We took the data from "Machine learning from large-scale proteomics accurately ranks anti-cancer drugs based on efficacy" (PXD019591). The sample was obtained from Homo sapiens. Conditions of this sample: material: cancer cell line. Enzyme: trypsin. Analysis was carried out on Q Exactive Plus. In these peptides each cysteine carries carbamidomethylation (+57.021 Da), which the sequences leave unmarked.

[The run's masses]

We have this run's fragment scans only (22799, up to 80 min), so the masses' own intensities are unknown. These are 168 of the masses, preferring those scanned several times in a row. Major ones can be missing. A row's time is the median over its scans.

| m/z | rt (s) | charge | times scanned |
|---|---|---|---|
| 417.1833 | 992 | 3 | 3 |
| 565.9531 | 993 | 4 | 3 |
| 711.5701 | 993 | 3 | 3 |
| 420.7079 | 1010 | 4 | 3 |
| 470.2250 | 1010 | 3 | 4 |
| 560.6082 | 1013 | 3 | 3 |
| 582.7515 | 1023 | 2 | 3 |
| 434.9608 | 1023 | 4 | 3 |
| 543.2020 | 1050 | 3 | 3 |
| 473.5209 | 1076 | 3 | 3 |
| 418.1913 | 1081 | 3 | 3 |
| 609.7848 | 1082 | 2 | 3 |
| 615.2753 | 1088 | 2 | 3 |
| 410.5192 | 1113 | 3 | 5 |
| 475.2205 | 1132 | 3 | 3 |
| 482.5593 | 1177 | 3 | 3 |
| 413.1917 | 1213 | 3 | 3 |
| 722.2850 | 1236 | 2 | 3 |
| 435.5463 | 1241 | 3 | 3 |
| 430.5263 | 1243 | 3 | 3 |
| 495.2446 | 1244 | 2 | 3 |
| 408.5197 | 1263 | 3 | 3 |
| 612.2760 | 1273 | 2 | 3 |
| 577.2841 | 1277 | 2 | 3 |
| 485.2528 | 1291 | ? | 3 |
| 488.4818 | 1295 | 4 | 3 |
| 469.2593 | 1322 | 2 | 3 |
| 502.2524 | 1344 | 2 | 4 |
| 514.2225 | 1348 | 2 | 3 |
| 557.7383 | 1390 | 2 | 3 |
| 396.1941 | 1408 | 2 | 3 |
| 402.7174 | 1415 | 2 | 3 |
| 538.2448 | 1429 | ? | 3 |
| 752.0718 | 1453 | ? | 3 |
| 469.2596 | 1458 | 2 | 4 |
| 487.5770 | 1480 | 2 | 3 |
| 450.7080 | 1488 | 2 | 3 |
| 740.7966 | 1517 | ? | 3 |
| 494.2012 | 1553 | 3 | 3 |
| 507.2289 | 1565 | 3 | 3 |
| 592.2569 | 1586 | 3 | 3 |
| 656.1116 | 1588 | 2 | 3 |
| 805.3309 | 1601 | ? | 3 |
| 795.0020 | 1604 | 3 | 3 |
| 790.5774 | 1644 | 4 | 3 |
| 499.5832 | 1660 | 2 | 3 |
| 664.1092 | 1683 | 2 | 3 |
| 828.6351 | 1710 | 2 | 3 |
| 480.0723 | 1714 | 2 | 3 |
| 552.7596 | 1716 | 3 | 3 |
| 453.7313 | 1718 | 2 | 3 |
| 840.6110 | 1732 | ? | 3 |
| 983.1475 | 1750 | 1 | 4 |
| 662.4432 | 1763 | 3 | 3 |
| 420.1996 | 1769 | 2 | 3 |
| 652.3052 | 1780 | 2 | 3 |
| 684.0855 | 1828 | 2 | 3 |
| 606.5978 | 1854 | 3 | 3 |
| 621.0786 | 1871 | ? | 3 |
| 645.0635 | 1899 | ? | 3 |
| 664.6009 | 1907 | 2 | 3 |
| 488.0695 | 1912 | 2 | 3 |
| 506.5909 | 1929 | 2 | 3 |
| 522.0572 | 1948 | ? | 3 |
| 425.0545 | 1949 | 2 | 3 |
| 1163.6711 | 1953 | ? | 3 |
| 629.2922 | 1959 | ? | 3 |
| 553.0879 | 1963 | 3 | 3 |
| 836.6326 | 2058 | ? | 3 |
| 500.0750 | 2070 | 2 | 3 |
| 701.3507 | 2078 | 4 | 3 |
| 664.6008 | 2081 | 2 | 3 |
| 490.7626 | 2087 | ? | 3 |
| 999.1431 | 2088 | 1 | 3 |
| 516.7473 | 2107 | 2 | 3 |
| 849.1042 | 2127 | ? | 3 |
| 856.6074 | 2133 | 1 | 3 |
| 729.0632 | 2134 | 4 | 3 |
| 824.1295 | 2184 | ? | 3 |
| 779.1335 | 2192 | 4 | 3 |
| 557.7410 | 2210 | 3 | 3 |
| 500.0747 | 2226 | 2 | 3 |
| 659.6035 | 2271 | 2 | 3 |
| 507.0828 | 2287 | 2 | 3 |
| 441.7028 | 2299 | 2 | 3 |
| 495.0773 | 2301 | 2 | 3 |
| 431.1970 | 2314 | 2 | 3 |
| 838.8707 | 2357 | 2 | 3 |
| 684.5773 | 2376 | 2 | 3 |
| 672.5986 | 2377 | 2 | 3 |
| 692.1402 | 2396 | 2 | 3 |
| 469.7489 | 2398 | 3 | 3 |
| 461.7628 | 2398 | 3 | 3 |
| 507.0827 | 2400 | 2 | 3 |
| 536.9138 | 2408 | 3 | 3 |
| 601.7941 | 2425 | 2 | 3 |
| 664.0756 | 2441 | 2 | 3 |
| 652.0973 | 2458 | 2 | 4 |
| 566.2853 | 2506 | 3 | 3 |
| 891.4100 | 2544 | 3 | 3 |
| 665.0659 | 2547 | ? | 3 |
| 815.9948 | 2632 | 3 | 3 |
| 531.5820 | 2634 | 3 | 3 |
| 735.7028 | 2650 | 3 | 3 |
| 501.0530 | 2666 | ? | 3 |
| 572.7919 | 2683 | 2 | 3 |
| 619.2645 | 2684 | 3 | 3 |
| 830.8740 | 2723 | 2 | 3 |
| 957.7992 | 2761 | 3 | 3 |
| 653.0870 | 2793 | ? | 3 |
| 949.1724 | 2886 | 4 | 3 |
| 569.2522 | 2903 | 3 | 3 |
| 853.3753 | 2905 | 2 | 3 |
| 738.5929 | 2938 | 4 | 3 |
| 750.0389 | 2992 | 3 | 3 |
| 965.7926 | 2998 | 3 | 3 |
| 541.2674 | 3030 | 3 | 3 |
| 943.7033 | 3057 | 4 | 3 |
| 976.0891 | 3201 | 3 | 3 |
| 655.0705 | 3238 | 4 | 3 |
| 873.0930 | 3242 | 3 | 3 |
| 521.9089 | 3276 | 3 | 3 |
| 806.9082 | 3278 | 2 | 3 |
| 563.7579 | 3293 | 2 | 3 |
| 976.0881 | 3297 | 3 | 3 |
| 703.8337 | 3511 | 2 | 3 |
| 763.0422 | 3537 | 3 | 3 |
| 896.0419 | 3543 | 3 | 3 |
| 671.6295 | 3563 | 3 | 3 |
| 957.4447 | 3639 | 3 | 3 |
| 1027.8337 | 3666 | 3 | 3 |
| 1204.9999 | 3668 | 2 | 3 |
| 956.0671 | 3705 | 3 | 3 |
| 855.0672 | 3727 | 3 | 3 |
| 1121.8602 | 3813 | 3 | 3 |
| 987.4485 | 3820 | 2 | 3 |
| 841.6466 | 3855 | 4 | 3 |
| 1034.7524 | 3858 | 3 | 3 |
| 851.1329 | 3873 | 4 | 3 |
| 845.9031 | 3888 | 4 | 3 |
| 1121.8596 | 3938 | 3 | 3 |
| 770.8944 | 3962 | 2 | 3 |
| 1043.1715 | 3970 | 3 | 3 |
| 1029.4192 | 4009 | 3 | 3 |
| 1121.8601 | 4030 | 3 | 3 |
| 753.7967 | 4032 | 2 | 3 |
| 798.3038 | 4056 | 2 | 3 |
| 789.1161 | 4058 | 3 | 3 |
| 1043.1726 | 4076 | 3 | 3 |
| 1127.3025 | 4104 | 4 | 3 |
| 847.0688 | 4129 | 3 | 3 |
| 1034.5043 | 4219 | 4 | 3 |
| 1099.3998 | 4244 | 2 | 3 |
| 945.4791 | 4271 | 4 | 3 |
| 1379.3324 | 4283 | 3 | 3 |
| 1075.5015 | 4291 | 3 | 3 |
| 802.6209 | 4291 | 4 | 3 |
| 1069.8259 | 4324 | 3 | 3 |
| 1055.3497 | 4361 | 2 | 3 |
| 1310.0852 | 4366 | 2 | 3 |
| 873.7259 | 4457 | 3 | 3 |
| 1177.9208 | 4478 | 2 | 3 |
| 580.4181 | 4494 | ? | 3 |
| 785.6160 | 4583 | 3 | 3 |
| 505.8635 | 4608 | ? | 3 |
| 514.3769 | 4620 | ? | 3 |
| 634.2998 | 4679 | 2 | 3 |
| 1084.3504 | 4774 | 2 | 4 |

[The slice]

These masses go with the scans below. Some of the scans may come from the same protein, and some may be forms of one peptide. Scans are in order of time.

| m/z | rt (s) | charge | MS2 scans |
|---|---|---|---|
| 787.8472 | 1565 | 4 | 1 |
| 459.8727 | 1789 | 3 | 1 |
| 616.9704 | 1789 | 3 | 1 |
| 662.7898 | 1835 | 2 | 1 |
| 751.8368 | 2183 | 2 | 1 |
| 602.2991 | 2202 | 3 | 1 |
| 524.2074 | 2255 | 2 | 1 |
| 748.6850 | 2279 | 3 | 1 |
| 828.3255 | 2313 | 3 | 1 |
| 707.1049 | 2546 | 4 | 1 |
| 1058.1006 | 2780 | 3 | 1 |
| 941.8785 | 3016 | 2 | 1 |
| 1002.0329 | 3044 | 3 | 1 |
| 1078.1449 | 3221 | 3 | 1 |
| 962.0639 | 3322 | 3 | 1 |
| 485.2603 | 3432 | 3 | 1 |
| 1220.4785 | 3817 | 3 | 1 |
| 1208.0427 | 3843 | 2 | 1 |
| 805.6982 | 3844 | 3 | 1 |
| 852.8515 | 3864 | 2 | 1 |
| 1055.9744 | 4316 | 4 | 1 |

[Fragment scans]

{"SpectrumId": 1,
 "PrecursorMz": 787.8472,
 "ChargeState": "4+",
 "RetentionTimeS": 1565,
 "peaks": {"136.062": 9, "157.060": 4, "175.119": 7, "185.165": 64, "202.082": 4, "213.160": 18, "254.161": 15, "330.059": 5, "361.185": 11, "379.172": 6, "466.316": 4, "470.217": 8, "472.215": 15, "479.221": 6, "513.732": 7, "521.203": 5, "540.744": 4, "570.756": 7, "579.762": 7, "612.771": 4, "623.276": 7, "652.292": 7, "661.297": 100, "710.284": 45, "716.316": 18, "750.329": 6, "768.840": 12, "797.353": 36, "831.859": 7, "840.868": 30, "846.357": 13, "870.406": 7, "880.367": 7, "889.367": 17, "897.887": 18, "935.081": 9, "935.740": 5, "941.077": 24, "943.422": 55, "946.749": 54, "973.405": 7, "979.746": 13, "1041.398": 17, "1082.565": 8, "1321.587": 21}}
Annotated peaks: y1 +R at 175.12, y3 +GE at 361.19, y10 at 1041.40, y10 2+ at 521.20, y14 2+ at 710.28, b2 +LV at 213.16, b4 +PR at 466.32, b12 at 1082.57, y10-H3PO4 at 943.42, y10-H3PO4 2+ at 472.22, y11-H3PO4 2+ at 540.74, y13-H3PO4 2+ at 612.77, y14-H3PO4 at 1321.59, y14-H3PO4 2+ at 661.30, y16-H3PO4 2+ at 768.84, y17-H3PO4 2+ at 797.35, y18-H3PO4 2+ at 840.87, y19-H3PO4 2+ at 897.89, a2 at 185.17, SN internal at 202.08, PR internal at 254.16, PGSH internal at 379.17
Rank 1: LVPRPGSGSSSGSSNSGSQPGSHPGSQS(ph)GSGER
Conf.: 0.35
Other candidates: LVPRPGSGSSSGSSNSGSQPGSHPGSQSGS(ph)GER (0.35); LVPRPGSGSSSGSSNSGSQPGSHPGS(ph)QSGSGER (0.15)

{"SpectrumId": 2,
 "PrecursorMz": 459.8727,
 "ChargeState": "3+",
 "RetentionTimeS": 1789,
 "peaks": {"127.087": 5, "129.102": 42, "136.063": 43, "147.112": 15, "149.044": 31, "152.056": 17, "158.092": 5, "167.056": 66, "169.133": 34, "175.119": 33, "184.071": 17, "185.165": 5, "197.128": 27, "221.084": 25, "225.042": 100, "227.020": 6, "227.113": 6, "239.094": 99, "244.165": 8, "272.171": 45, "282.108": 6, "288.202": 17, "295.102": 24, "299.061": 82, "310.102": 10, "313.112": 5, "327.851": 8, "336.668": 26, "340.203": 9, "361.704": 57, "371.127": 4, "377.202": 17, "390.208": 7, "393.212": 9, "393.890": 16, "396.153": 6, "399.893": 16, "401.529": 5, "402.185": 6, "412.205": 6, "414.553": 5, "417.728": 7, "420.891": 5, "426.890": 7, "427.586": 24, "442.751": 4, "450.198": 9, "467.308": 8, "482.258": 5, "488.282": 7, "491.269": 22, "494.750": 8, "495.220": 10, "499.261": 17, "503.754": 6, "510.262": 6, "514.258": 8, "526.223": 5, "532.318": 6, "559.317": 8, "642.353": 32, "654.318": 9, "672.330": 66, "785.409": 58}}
Annotated peaks: y1 +K at 147.11, y3 +TE at 377.20, y4 +H at 514.26, y6 +GT at 672.33, y6 2+ at 336.67, y7 +I at 785.41, y7 2+ at 393.21, y8 2+ +V at 442.75, y9 2+ +P at 491.27, y9 3+ at 327.85, y1-H2O at 129.10, y6-H2O at 654.32, y9-H2O 2+ at 482.26, b2-H3PO4 at 184.07, b4-H3PO4 at 396.15, b5-H3PO4 at 495.22
Rank 1: NS(ph)DPVIGTHTEK
Conf.: 0.99

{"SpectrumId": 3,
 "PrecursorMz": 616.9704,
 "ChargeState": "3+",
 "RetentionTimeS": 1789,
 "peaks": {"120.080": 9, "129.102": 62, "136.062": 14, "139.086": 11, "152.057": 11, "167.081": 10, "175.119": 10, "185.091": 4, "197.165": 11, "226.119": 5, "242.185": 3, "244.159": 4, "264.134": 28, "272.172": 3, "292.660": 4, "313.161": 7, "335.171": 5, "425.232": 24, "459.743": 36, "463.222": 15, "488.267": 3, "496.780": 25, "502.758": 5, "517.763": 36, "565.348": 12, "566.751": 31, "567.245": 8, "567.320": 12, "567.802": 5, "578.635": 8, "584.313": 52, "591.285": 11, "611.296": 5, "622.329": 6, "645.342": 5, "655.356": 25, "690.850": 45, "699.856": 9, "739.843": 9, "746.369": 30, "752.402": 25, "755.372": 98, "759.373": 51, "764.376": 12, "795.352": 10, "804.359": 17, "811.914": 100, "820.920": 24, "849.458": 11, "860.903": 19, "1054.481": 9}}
Annotated peaks: y1 +R at 175.12, y5 at 463.22, y6 +Q at 591.29, y8 +PA at 759.37, y14 2+ at 739.84, y15 2+ +E at 804.36, y16 2+ +L at 860.90, b2 +KL at 242.19, y11-H3PO4 at 1054.48, y14-H3PO4 2+ at 690.85, y15-H3PO4 2+ at 755.37, y15-H2O 2+ at 795.35, y16-H3PO4 2+ at 811.91, b9-H3PO4 2+ at 496.78, parent-H3PO4 3+ at 584.31, parent-NH3 3+ at 611.30
Rank 1: KLEGIRPES(ph)PAQGSGSR
Conf.: 0.99

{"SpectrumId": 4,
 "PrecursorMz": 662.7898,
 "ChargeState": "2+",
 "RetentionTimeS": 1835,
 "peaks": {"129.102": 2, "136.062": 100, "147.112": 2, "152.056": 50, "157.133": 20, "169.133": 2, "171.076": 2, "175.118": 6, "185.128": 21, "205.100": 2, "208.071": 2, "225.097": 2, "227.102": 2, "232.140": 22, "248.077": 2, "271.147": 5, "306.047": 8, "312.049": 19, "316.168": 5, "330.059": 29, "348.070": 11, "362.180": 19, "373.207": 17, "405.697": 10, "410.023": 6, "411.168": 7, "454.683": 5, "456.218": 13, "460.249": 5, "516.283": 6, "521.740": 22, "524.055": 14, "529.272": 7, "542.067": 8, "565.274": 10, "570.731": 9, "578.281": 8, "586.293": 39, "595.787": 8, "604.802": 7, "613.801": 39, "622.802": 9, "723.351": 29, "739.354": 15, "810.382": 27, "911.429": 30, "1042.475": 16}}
Annotated peaks: y1 +R at 175.12, y2 +G at 232.14, y4 +VE at 460.25, y7 2+ +HGS(ph) at 411.17, y8 2+ +S at 454.68, y10 2+ +MT at 570.73, b2 +AL at 185.13, b3 +M at 316.17, y5-H3PO4 at 529.27, y6-H3PO4 at 586.29, y7-H3PO4 at 723.35, y7-H3PO4 2+ at 362.18, y8-H3PO4 at 810.38, y8-H3PO4 2+ at 405.70, y9-H3PO4 at 911.43, y9-H3PO4 2+ at 456.22, y10-H3PO4 at 1042.48, y10-H3PO4 2+ at 521.74, y11-H3PO4 2+ at 578.28, a2 at 157.13, parent-H3PO4 2+ at 613.80, SH internal at 225.10
Rank 1: ALMTSHGS(ph)VEGR
Conf.: 0.99

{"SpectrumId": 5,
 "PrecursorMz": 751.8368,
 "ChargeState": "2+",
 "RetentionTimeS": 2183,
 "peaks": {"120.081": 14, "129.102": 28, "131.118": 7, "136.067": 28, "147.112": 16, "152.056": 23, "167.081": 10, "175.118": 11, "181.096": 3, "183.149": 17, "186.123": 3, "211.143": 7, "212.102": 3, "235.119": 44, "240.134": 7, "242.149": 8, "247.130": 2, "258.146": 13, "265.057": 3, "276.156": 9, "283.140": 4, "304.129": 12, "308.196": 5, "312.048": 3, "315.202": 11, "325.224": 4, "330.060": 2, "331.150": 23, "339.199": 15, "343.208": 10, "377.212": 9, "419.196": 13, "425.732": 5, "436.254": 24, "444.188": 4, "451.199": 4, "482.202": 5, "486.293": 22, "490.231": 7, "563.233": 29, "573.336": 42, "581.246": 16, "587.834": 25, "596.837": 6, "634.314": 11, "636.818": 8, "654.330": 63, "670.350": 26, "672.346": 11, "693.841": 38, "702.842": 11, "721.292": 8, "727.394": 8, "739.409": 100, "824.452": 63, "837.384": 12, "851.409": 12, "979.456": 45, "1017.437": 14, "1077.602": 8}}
Annotated peaks: y1 +K at 147.11, y2 +E at 276.16, y4 +PI at 486.29, y7 +PGS at 727.39, y8 +P at 824.45, b2 +HP at 235.12, y1-H2O at 129.10, y2-H2O at 258.15, y12-H3PO4 2+ at 634.31, b3-H2O at 331.15, b5-H3PO4 at 581.25, parent-H3PO4 2+ at 702.84
Rank 1: HPNYS(ph)PPGSPIEK
Conf.: 0.99

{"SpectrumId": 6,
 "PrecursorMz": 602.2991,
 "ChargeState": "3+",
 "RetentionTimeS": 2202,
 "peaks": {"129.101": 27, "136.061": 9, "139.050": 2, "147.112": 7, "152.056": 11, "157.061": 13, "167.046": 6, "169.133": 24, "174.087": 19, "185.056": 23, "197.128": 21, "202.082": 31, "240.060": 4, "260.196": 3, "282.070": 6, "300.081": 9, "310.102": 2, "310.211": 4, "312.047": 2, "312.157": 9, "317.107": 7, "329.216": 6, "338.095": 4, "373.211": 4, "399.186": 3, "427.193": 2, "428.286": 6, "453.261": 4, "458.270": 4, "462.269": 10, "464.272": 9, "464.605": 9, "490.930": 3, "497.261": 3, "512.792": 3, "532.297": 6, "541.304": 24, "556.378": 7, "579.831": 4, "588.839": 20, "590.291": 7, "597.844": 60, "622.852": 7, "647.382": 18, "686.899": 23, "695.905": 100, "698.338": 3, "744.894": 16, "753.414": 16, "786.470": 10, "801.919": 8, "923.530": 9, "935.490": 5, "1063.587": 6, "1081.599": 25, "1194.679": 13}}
Annotated peaks: y1 +K at 147.11, y2 +L at 260.20, y3 +S(ph) at 427.19, y10 2+ at 590.29, y13 2+ +PVI at 744.89, b2 +NS at 202.08, b3 +D at 317.11, y1-H2O at 129.10, y3-H3PO4 at 329.22, y4-H3PO4 at 428.29, y5-H3PO4 at 556.38, y7-H3PO4 at 786.47, y8-H3PO4 at 923.53, y8-H3PO4 2+ at 462.27, y9-H3PO4 2+ at 512.79, y10-H3PO4 at 1081.60, y10-H3PO4 2+ at 541.30, y11-H3PO4 at 1194.68, y11-H3PO4 2+ at 597.84, y12-H3PO4 2+ at 647.38, y13-H3PO4 2+ at 695.91, y14-H3PO4 2+ at 753.41, b2-NH3 at 185.06, b3-NH3 at 300.08, a2 at 174.09, PV-CO internal at 169.13, PV internal at 197.13, PVI internal at 310.21, DPV internal at 312.16, SDPV internal at 399.19
Rank 1: NSDPVIGTHTEKVS(ph)LK
Conf.: 0.99

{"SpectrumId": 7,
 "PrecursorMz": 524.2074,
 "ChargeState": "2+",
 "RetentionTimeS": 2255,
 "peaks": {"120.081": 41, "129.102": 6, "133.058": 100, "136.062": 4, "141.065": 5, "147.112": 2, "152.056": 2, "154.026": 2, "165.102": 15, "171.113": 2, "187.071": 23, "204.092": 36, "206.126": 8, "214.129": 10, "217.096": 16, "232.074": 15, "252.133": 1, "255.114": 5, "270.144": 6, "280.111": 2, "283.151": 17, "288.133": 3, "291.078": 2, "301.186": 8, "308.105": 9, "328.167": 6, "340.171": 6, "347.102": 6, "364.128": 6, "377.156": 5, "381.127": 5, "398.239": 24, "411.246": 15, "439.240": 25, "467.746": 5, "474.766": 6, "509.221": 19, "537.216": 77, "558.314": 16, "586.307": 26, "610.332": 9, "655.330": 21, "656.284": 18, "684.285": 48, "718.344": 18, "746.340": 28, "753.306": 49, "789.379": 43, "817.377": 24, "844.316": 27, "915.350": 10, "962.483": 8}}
Annotated peaks: y3 +CAN at 364.13, b2 +RG at 214.13, b3 +S(ph) at 381.13, b5 +GV at 537.22, b6 +F at 684.29, b7 +C at 844.32, b8 +A at 915.35, y2-NH3 at 187.07, y3-NH3 at 347.10, b3-H3PO4 at 283.15, b4-H3PO4 at 340.17, b5-H3PO4 at 439.24, b6-H3PO4 at 586.31, b7-H3PO4 at 746.34, b8-H3PO4 at 817.38, a5 at 509.22, CA internal at 232.07, FC-CO internal at 280.11, FC internal at 308.11, F immonium at 120.08
Rank 1: RGS(ph)GVFCAN
Conf.: 0.99

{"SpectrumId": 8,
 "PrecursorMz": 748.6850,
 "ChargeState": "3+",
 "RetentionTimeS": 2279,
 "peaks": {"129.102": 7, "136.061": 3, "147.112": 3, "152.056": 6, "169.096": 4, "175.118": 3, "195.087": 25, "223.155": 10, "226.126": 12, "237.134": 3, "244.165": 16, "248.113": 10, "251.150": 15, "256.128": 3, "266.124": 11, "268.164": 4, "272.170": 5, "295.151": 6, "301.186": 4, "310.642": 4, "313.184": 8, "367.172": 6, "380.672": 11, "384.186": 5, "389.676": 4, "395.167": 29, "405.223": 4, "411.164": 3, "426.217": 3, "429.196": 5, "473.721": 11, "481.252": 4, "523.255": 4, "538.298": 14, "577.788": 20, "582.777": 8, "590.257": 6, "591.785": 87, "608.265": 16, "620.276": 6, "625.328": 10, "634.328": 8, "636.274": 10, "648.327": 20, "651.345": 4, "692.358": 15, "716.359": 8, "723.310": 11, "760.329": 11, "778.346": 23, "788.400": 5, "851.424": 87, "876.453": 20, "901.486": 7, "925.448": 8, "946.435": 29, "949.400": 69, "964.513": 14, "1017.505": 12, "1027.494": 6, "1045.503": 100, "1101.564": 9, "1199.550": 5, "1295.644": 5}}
Annotated peaks: y1 +K at 147.11, y2 +P at 244.17, y3 +S(ph) at 411.16, y5 +PQ at 636.27, y6 +S at 723.31, y8 +PE at 949.40, y10 +HL at 1199.55, y17 2+ at 925.45, b2 +HG at 195.09, b3 +A at 266.12, b4 +E at 395.17, b6 +PQ at 620.28, b6 2+ at 310.64, b8 +AS at 778.35, b8 2+ at 389.68, b10 +PA at 946.44, b10 2+ at 473.72, b11 +V at 1045.50, b11 2+ at 523.26, b12 2+ +H at 591.79, b13 +L at 1295.64, b13 2+ at 648.33, y1-H2O at 129.10, y3-H3PO4 at 313.18, y5-H3PO4 at 538.30, y6-H3PO4 at 625.33, y8-H3PO4 at 851.42, y8-H3PO4 2+ at 426.22, y9-H3PO4 at 964.51, y10-H3PO4 at 1101.56, y17-H3PO4 2+ at 876.45, b3-H2O at 248.11, b8-H2O at 760.33, b8-H2O 2+ at 380.67, b9-H2O 2+ at 429.20, b11-H2O at 1027.49, b12-H2O 2+ at 582.78, a4 at 367.17, a11 at 1017.51, PA internal at 169.10, HL-CO internal at 223.16, VH internal at 237.13, HL internal at 251.15, ASP internal at 256.13, PAV internal at 268.16, PQAS internal at 384.19, PAVH internal at 405.22
Rank 1: HGAEPQASPAVHLPESPQS(ph)PK
Conf.: 0.99

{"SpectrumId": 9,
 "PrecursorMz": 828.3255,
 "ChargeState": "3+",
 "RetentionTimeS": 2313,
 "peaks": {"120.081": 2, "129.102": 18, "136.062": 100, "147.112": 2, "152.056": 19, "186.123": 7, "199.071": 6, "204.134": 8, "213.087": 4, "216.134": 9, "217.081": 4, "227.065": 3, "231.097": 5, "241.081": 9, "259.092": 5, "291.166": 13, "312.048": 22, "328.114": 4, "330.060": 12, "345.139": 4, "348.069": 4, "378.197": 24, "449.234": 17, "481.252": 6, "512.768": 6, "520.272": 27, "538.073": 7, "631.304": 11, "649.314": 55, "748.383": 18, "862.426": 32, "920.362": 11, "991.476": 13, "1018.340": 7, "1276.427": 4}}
Annotated peaks: y1 +K at 147.11, y2 +G at 204.13, y3 +S at 291.17, y4 +S at 378.20, y5 +A at 449.23, y6 +A at 520.27, y7 +E at 649.31, y8 +V at 748.38, y9 +N at 862.43, y10 +E at 991.48, b2 +SK at 216.13, b8 at 1018.34, b10 +EE at 1276.43, y1-H2O at 129.10, y2-H2O at 186.12, y7-H2O at 631.30, b8-H3PO4 at 920.36, DT-H2O internal at 199.07, TE-H2O internal at 213.09, DT internal at 217.08, TE internal at 231.10, EE-H2O internal at 241.08, EE internal at 259.09, TEN internal at 345.14, F immonium at 120.08
Rank 1: SKFDS(ph)DEEEEDTENVEAASSGK
Conf.: 0.95

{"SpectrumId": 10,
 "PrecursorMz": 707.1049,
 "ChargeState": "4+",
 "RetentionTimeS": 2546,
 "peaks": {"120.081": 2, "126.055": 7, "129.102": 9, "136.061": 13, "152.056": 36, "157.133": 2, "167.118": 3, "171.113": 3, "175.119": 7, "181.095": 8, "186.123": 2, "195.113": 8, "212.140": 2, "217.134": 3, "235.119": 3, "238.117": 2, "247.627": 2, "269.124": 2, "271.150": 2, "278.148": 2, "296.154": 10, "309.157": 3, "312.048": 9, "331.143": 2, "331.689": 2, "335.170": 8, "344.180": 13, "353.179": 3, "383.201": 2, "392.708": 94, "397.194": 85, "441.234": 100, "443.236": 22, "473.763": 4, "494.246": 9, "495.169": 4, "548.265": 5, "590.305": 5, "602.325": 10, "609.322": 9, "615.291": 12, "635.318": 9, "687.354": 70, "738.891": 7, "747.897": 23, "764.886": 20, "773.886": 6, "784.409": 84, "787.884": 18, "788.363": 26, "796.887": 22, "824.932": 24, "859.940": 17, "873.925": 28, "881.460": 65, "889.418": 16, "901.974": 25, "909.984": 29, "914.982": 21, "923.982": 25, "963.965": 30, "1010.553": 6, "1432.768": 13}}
Annotated peaks: no ion series assigned
Rank 1: no reliable match

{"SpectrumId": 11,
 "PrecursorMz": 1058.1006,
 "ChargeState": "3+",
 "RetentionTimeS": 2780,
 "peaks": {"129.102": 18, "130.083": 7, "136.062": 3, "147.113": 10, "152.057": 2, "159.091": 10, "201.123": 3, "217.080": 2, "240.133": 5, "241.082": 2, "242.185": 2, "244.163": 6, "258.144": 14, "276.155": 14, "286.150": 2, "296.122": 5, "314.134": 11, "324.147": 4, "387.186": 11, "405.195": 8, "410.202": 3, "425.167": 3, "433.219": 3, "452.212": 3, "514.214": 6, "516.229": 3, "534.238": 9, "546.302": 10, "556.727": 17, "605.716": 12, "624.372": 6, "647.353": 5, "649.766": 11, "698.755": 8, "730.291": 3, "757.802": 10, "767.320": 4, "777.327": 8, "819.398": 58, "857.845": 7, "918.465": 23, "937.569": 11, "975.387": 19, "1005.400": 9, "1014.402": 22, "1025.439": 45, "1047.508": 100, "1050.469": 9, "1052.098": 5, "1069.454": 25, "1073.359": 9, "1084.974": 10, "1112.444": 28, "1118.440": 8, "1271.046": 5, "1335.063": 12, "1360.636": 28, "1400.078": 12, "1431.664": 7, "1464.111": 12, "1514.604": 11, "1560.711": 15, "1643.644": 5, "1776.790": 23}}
Annotated peaks: y1 +K at 147.11, y2 +E at 276.16, y3 +E at 405.20, y4 +E at 534.24, y6 +NE at 777.33, y8 +S(ph)E at 1073.36, y9 2+ +H at 605.72, y10 2+ +W at 698.76, b2 +RE at 286.15, b3 +F at 433.22, b4 +I at 546.30, b5 +T at 647.35, b7 +GD at 819.40, b7 2+ at 410.20, b8 +V at 918.47, b9 +E at 1047.51, b12 +PTD at 1360.64, b13 +A at 1431.66, b14 +E at 1560.71, b16 +SE at 1776.79, b18 2+ +WH at 1050.47, y1-H2O at 129.10, y2-H2O at 258.14, y3-H2O at 387.19, y4-H2O at 516.23, y8-H3PO4 at 975.39, y9-H3PO4 at 1112.44, y9-H3PO4 2+ at 556.73, y10-H3PO4 2+ at 649.77, y12-H3PO4 at 1514.60, y12-H3PO4 2+ at 757.80, y13-H3PO4 at 1643.64, y14-H3PO4 2+ at 857.85, y17-H3PO4 2+ at 1014.40, b19-H3PO4 2+ at 1084.97, b22-H3PO4 2+ at 1271.05, b24-H3PO4 2+ at 1400.08, parent-H3PO4 3+ at 1025.44, parent-H2O 3+ at 1052.10, TD internal at 217.08, PTD-H2O internal at 296.12, PTD internal at 314.13, WH internal at 324.15, PTDAE internal at 514.21, W immonium at 159.09
Rank 1: REFITGDVEPTDAESEWHS(ph)ENEEEEK
Conf.: 0.99

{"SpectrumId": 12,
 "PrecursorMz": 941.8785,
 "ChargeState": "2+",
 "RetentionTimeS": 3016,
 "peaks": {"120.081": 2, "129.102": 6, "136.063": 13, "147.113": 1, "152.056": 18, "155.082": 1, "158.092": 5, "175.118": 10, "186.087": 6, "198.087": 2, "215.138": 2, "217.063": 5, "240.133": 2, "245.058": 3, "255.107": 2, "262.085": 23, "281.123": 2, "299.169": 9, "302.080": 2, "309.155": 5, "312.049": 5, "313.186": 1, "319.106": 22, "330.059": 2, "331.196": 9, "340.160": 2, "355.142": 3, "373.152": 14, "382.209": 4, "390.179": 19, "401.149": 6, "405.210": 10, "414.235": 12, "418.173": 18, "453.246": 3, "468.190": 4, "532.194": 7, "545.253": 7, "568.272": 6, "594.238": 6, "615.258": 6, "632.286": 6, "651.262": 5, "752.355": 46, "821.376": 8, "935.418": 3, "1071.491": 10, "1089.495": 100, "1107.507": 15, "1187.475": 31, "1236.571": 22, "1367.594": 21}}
Annotated peaks: y1 +R at 175.12, y3 +TE at 405.21, y4 +Y at 568.27, y6 +PS at 752.36, y10 at 1187.48, y10 2+ at 594.24, b2 +M(ox)N at 262.09, b3 +G at 319.11, b4 +V at 418.17, y1-NH3 at 158.09, y7-H3PO4 at 821.38, y8-H3PO4 at 935.42, y10-H3PO4 at 1089.50, y10-H3PO4 2+ at 545.25, y11-H3PO4 at 1236.57, y12-H3PO4 at 1367.59, b2-CH4SO at 198.09, b2-NH3 at 245.06, b3-CH4SO at 255.11, b3-NH3 at 302.08, b4-NH3 at 401.15, b5-NH3 at 532.19, b6-CH4SO at 632.29, a4 at 390.18, PG internal at 155.08, F immonium at 120.08
Rank 1: M(ox)NGVMFPGNS(ph)PSYTER
Conf.: 0.99

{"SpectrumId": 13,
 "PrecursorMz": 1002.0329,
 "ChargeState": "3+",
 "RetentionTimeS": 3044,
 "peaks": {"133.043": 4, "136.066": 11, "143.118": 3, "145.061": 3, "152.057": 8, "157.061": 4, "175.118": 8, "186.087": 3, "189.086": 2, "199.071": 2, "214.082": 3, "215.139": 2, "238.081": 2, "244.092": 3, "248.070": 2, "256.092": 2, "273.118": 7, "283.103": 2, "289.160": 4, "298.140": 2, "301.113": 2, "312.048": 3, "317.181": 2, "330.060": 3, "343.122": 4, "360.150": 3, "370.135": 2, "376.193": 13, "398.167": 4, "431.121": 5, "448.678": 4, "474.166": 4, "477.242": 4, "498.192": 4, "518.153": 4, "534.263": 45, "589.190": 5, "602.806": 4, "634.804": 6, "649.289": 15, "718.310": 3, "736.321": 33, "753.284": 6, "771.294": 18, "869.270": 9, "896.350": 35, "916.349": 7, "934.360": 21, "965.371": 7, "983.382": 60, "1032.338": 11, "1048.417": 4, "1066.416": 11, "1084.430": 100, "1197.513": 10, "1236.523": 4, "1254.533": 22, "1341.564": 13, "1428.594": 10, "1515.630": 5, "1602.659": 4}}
Annotated peaks: y1 +R at 175.12, y2 +N at 289.16, y3 +S at 376.19, y4 +T at 477.24, y5 +G at 534.26, y6 +D at 649.29, y7 +S at 736.32, y8 +C at 896.35, y8 2+ at 448.68, y9 +S at 983.38, y10 +T at 1084.43, y11 +I at 1197.51, y12 +G at 1254.53, y13 +S at 1341.56, y14 +S at 1428.59, y15 +S at 1515.63, y16 +S at 1602.66, y7-H2O at 718.31, y7-NH3 2+ at 360.15, y9-H2O at 965.37, y10-H2O at 1066.42, y12-H2O at 1236.52, b3-H2O at 256.09, b4-H3PO4 at 343.12, b5-H3PO4 at 474.17, b6-H3PO4 at 589.19, b8-H3PO4 at 869.27, b9-H3PO4 at 1032.34, SG internal at 145.06, GQ internal at 186.09, TS internal at 189.09, IT internal at 215.14, SC internal at 248.07, SGQ internal at 273.12, C(cam) immonium at 133.04
Rank 1: ASDS(ph)MDS(ph)LYSGQSSSSGITSCSDGTSNR
Conf.: 0.40
Other candidates: AS(ph)DSMDS(ph)LYSGQSSSSGITSCSDGTSNR (0.30); ASDS(ph)MDSLY(ph)SGQSSSSGITSCSDGTSNR (0.10); AS(ph)DSMDSLY(ph)SGQSSSSGITSCSDGTSNR (0.05)

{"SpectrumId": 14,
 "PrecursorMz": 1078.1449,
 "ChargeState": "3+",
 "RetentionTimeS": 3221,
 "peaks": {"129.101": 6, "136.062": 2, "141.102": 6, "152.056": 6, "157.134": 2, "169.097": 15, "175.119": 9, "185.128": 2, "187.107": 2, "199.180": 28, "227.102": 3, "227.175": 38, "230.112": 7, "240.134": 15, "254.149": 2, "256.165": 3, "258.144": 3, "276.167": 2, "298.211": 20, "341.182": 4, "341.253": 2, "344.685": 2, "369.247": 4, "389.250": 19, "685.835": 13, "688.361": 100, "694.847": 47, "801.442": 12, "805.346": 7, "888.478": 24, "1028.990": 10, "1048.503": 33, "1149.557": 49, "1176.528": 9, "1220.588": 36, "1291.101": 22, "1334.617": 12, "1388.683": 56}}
Annotated peaks: y1 +R at 175.12, y2 +T at 276.17, y3 +L at 389.25, y6 +PSD at 688.36, y6 2+ at 344.69, y7 +L at 801.44, y8 +S at 888.48, y9 +C at 1048.50, y10 +T at 1149.56, y11 +A at 1220.59, y13 +PA at 1388.68, y13 2+ at 694.85, y21 2+ at 1176.53, b2 +LL at 227.18, b3 +A at 298.21, b4 +A at 369.25, y13-H2O 2+ at 685.84, a2 at 199.18, a4 at 341.25, PA-CO internal at 141.10, LA-CO internal at 157.13, PA internal at 169.10, LA internal at 185.13, PE internal at 227.10, AAS internal at 230.11, PAA internal at 240.13, LAA internal at 256.17, PAAT internal at 341.18
Rank 1: LLAASGSNS(ph)PTRSES(ph)PEPAATCSLPSDLTR
Conf.: 0.40
Other candidates: LLAAS(ph)GSNSPTRSES(ph)PEPAATCSLPSDLTR (0.15); LLAASGS(ph)NSPTRSES(ph)PEPAATCSLPSDLTR (0.10); LLAASGSNS(ph)PTRS(ph)ESPEPAATCSLPSDLTR (0.05)

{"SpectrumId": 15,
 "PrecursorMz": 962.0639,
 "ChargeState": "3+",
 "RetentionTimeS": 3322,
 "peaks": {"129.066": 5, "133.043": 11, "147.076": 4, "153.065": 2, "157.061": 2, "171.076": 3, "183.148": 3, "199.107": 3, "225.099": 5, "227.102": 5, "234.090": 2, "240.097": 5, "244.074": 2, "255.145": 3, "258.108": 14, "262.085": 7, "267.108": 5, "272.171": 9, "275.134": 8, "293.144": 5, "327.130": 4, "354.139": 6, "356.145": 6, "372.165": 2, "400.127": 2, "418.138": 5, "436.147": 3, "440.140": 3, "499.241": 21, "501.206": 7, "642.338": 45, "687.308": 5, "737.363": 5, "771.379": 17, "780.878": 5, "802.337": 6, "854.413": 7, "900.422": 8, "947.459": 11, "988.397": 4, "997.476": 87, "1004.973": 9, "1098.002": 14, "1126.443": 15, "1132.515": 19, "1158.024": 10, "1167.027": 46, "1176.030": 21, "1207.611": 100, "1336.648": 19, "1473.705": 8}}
Annotated peaks: y2 +PR at 272.17, y5 +PCL at 642.34, y6 +E at 771.38, y7 +E at 900.42, y8 +P at 997.48, y8 2+ at 499.24, y10 +PL at 1207.61, y11 +E at 1336.65, y12 +H at 1473.71, y12 2+ at 737.36, y13 2+ +S at 780.88, y14 2+ +F at 854.41, y16 2+ +SV at 947.46, y17 2+ +D at 1004.97, y19 2+ +GE at 1098.00, b4 at 436.15, y2-NH3 at 255.15, y20-H3PO4 2+ at 1132.52, y21-H3PO4 2+ at 1176.03, b2-H2O at 157.06, b3-H2O at 258.11, b4-H2O at 418.14, a2 at 147.08, EP-CO internal at 199.11, SH internal at 225.10, EP internal at 227.10, TC-CO internal at 234.09, TC-H2O internal at 244.07, TC internal at 262.09, HE internal at 267.11, SHE internal at 354.14, PEE internal at 356.15, FSH internal at 372.17, FSHE internal at 501.21, C(cam) immonium at 133.04
Rank 1: SSTCSS(ph)GEDSVFSHEPLPEEPCLPR
Conf.: 0.95

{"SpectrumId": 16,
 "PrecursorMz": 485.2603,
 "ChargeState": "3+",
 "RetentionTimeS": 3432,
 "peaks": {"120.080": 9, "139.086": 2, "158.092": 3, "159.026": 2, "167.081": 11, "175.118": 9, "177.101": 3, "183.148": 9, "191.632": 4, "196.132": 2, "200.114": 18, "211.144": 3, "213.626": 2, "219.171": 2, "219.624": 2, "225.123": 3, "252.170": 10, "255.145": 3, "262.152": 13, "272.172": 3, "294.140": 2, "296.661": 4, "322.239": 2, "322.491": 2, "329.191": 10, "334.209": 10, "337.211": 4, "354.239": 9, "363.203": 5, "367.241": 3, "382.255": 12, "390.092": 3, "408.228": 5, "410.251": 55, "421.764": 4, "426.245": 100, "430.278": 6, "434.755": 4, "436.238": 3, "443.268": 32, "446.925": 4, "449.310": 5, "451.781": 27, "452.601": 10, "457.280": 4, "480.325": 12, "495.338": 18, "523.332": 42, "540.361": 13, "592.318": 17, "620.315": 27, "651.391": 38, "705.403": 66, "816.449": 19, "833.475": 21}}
Annotated peaks: y1 +R at 175.12, y2 +P at 272.17, y3 +G at 329.19, y4 +P at 426.25, y4 2+ at 213.63, y5 2+ +P at 262.15, y1-NH3 at 158.09, y2-NH3 at 255.15, y6-H2O at 620.32, b2-NH3 at 225.12
Rank 1: LQEALYPDPPGPR with an M+1 precursor
Conf.: 0.40

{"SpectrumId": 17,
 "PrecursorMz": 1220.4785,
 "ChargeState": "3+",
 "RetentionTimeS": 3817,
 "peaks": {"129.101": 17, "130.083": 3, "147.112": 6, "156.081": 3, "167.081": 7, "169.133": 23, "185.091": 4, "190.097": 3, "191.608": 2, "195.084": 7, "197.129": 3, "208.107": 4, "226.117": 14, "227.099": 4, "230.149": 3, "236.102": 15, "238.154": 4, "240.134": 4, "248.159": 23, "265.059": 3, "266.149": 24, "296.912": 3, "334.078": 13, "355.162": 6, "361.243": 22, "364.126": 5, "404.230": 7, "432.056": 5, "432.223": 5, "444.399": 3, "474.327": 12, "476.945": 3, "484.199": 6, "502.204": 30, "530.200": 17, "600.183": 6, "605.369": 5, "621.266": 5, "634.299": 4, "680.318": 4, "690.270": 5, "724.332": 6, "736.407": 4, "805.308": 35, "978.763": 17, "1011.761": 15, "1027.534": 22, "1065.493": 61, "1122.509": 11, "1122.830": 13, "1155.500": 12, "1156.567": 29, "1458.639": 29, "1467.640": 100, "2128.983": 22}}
Annotated peaks: y1 +K at 147.11, y2 +T at 248.16, y3 +L at 361.24, y4 +L at 474.33, y5 +M at 605.37, y6 +M at 736.41, y8 +YQ at 1027.53, y9 +E at 1156.57, y17 2+ at 1065.49, b2 +S(ph)P at 265.06, b3 +S(ph) at 432.06, y1-H2O at 129.10, y2-H2O at 230.15, y24-H3PO4 2+ at 1467.64, b2-H3PO4 at 167.08, b3-H3PO4 at 334.08, b5-H3PO4 at 530.20, PV-CO internal at 169.13, PV internal at 197.13, PQ internal at 226.12, PQE internal at 355.16, S(ph)PV internal at 364.13, PQEE internal at 484.20, PVPQEE internal at 680.32
Rank 1: S(ph)PS(ph)PVPQEEHS(ph)DPEMTEEEKEYQMMLLTK
Conf.: 0.85

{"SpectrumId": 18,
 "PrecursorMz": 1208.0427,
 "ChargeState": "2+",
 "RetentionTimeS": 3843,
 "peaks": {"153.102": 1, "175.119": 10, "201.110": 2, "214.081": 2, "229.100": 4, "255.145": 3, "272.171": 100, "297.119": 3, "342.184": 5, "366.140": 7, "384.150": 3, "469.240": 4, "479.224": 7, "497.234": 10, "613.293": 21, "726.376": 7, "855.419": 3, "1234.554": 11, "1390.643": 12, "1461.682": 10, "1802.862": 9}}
Annotated peaks: y1 +R at 175.12, y2 +P at 272.17, y5 +PED at 613.29, y6 +L at 726.38, y7 +E at 855.42, y10 +SEY at 1234.55, y12 +GV at 1390.64, y13 +A at 1461.68, y16 +PML at 1802.86, y2-NH3 at 255.15, PM internal at 229.10, PML internal at 342.18
Rank 1: LSSSGT(ph)PMLAGVSEYELPEDPR
Conf.: 0.30
Other candidates: LSSS(ph)GTPMLAGVSEYELPEDPR (0.20); LS(ph)SSGTPMLAGVSEYELPEDPR (0.20); LSS(ph)SGTPMLAGVSEYELPEDPR (0.20)

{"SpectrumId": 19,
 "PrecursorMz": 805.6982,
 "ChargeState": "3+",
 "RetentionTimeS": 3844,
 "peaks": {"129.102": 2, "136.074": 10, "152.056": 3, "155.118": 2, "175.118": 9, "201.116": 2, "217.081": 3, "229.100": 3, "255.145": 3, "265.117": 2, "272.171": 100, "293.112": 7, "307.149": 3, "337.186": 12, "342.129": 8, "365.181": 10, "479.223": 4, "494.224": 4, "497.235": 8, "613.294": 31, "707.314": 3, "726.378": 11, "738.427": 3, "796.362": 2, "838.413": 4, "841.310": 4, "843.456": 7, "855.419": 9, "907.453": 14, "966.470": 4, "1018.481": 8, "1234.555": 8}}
Annotated peaks: y1 +R at 175.12, y2 +P at 272.17, y5 +PED at 613.29, y5 2+ at 307.15, y6 +L at 726.38, y7 +E at 855.42, y8 +Y at 1018.48, y10 +SE at 1234.56, b8 at 841.31, y2-NH3 at 255.15, SE internal at 217.08, PM internal at 229.10, EY-CO internal at 265.12, EY internal at 293.11, PED internal at 342.13, Y immonium at 136.07
Rank 1: LSSSGT(ph)PMLAGVSEYELPEDPR
Conf.: 0.50
Other candidates: LSSS(ph)GTPMLAGVSEYELPEDPR (0.15); LS(ph)SSGTPMLAGVSEYELPEDPR (0.15); LSS(ph)SGTPMLAGVSEYELPEDPR (0.10)

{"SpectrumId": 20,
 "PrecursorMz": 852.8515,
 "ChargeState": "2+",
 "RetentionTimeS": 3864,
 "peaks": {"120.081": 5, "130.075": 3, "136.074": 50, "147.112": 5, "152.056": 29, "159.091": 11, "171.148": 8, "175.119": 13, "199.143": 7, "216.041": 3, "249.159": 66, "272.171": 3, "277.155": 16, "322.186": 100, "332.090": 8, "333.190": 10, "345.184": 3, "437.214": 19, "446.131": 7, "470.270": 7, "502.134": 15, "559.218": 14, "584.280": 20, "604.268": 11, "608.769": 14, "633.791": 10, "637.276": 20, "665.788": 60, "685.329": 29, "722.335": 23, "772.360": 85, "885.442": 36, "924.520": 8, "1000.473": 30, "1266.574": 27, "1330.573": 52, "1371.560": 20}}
Annotated peaks: y1 +R at 175.12, y2 +F at 322.19, y3 +D at 437.21, y4 +F at 584.28, y5 +T at 685.33, y6 +S at 772.36, y7 +L at 885.44, y8 +D at 1000.47, b2 +YL at 277.16, y10-H3PO4 2+ at 608.77, y11-H3PO4 2+ at 637.28, y12-H3PO4 at 1330.57, y12-H3PO4 2+ at 665.79, y13-H3PO4 2+ at 722.34, a2 at 249.16, F immonium at 120.08, Y immonium at 136.07
Rank 1: YLGGS(ph)M(ox)DLSTFDFR
Conf.: 0.99

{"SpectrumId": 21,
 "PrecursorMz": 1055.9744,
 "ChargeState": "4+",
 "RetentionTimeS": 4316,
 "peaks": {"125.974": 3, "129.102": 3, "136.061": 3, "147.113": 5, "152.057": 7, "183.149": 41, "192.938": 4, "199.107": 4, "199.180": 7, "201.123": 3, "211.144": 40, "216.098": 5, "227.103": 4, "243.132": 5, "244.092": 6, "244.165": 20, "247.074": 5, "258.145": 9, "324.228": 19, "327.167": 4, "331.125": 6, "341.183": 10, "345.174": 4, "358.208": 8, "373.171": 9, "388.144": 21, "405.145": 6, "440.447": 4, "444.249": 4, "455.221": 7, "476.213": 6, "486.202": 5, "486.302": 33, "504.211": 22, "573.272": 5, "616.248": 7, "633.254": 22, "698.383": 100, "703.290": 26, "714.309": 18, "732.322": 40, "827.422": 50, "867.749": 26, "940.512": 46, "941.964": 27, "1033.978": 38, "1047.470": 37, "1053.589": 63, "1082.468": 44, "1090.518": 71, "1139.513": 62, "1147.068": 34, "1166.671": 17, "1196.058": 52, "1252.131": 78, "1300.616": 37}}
Annotated peaks: y1 +K at 147.11, y2 +P at 244.17, y3 +N at 358.21, y4 +K at 486.30, y6 +PD at 698.38, y7 +E at 827.42, y8 +L at 940.51, y9 +I at 1053.59, y10 +I at 1166.67, b2 +MD at 247.07, b4 +TG at 405.15, b5 +V at 504.21, b6 +E at 633.25, b7 +V at 732.32, b10 +SDI at 1047.47, y1-H2O at 129.10, y3-NH3 at 341.18, b5-H2O at 486.20, b7-H2O at 714.31, a5 at 476.21, PI-CO internal at 183.15, EP-CO internal at 199.11, PI internal at 211.14, QD-CO internal at 216.10, EP internal at 227.10, LE internal at 243.13, QD internal at 244.09, TGV internal at 258.15, PII internal at 324.23, DTGV internal at 373.17, PDKN internal at 455.22
Rank 1: MDTGVEVSDIGS(ph)QDAPIILS(ph)DSEEEEM(ox)IILEPDKNPK with an M+1 precursor
Conf.: 0.35
Other candidates: MDTGVEVSDIGSQDAPIILS(ph)DS(ph)EEEEM(ox)IILEPDKNPK with an M+1 precursor (0.30); MDTGVEVSDIGS(ph)QDAPIILSDS(ph)EEEEM(ox)IILEPDKNPK with an M+1 precursor (0.15)

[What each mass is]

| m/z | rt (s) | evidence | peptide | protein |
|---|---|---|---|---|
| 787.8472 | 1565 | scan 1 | LVPRPGSGSSSGSSNSGSQPGSHPGSQS(ph)GSGER (site uncertain) | MAP4K4 |
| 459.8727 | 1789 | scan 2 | NS(ph)DPVIGTHTEK | SAMSN1 |
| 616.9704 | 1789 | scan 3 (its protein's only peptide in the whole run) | KLEGIRPES(ph)PAQGSGSR | PALD1 (rests on one peptide) |
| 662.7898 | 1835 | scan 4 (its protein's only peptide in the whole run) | ALMTSHGS(ph)VEGR | ECT2 (rests on one peptide) |
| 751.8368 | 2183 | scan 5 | HPNYS(ph)PPGSPIEK | TRPS1 |
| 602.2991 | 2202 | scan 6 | NSDPVIGTHTEKVS(ph)LK | SAMSN1 |
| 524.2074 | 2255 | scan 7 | RGS(ph)GVFCAN | TRPS1 |
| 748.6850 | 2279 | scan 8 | HGAEPQASPAVHLPESPQS(ph)PK | ARID5A |
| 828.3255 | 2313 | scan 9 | SKFDS(ph)DEEEEDTENVEAASSGK | PNISR |
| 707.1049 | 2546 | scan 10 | not assigned | - |
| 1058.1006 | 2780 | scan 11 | REFITGDVEPTDAESEWHS(ph)ENEEEEK | NAP1L4 |
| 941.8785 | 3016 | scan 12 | M(ox)NGVMFPGNS(ph)PSYTER | PPP4R2 |
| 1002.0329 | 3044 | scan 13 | ASDS(ph)MDS(ph)LYSGQSSSSGITSCSDGTSNR (site uncertain) | SAMSN1 |
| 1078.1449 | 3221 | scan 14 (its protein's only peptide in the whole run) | LLAASGSNS(ph)PTRSES(ph)PEPAATCSLPSDLTR (only a guess) | CREBZF, if the peptide is right (rests on one peptide) |
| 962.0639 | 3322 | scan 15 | SSTCSS(ph)GEDSVFSHEPLPEEPCLPR | FGFR1 |
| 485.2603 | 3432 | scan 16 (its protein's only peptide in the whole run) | LQEALYPDPPGPR with an M+1 precursor (only a guess) | PKD1, if the peptide is right (rests on one peptide) |
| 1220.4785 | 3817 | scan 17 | S(ph)PS(ph)PVPQEEHS(ph)DPEMTEEEKEYQMMLLTK | PNISR |
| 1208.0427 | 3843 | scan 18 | LSSSGT(ph)PMLAGVSEYELPEDPR (site uncertain) | FGFR1 |
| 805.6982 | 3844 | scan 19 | LSSSGT(ph)PMLAGVSEYELPEDPR (site uncertain) | FGFR1 |
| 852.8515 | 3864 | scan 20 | YLGGS(ph)M(ox)DLSTFDFR | MBD3 |
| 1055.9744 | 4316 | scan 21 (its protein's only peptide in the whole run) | MDTGVEVSDIGS(ph)QDAPIILS(ph)DSEEEEM(ox)IILEPDKNPK with an M+1 precursor (site uncertain) | EXOSC9 (rests on one peptide) |

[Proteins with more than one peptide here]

- Scans 2, 6 and 13: 3 peptides of SAM domain-containing protein SAMSN-1 (SAMSN1, Q9NSI8). These scans cover residues 106-149 of its 373 residues.
- Scans 5 and 7: 2 peptides of Zinc finger transcription factor Trps1 (TRPS1, Q9UHF7). These scans cover residues 890-898 and 1077-1089 of its 1281 residues.
- Scans 9 and 17: 2 peptides of Arginine/serine-rich protein PNISR (PNISR, Q8TF01). These scans cover residues 286-307 and 311-339 of its 805 residues.
- Scans 15, 18 and 19: 2 peptides of Fibroblast growth factor receptor 1 (FGFR1, P11362). These scans cover residues 449-470 and 785-809 of its 822 residues.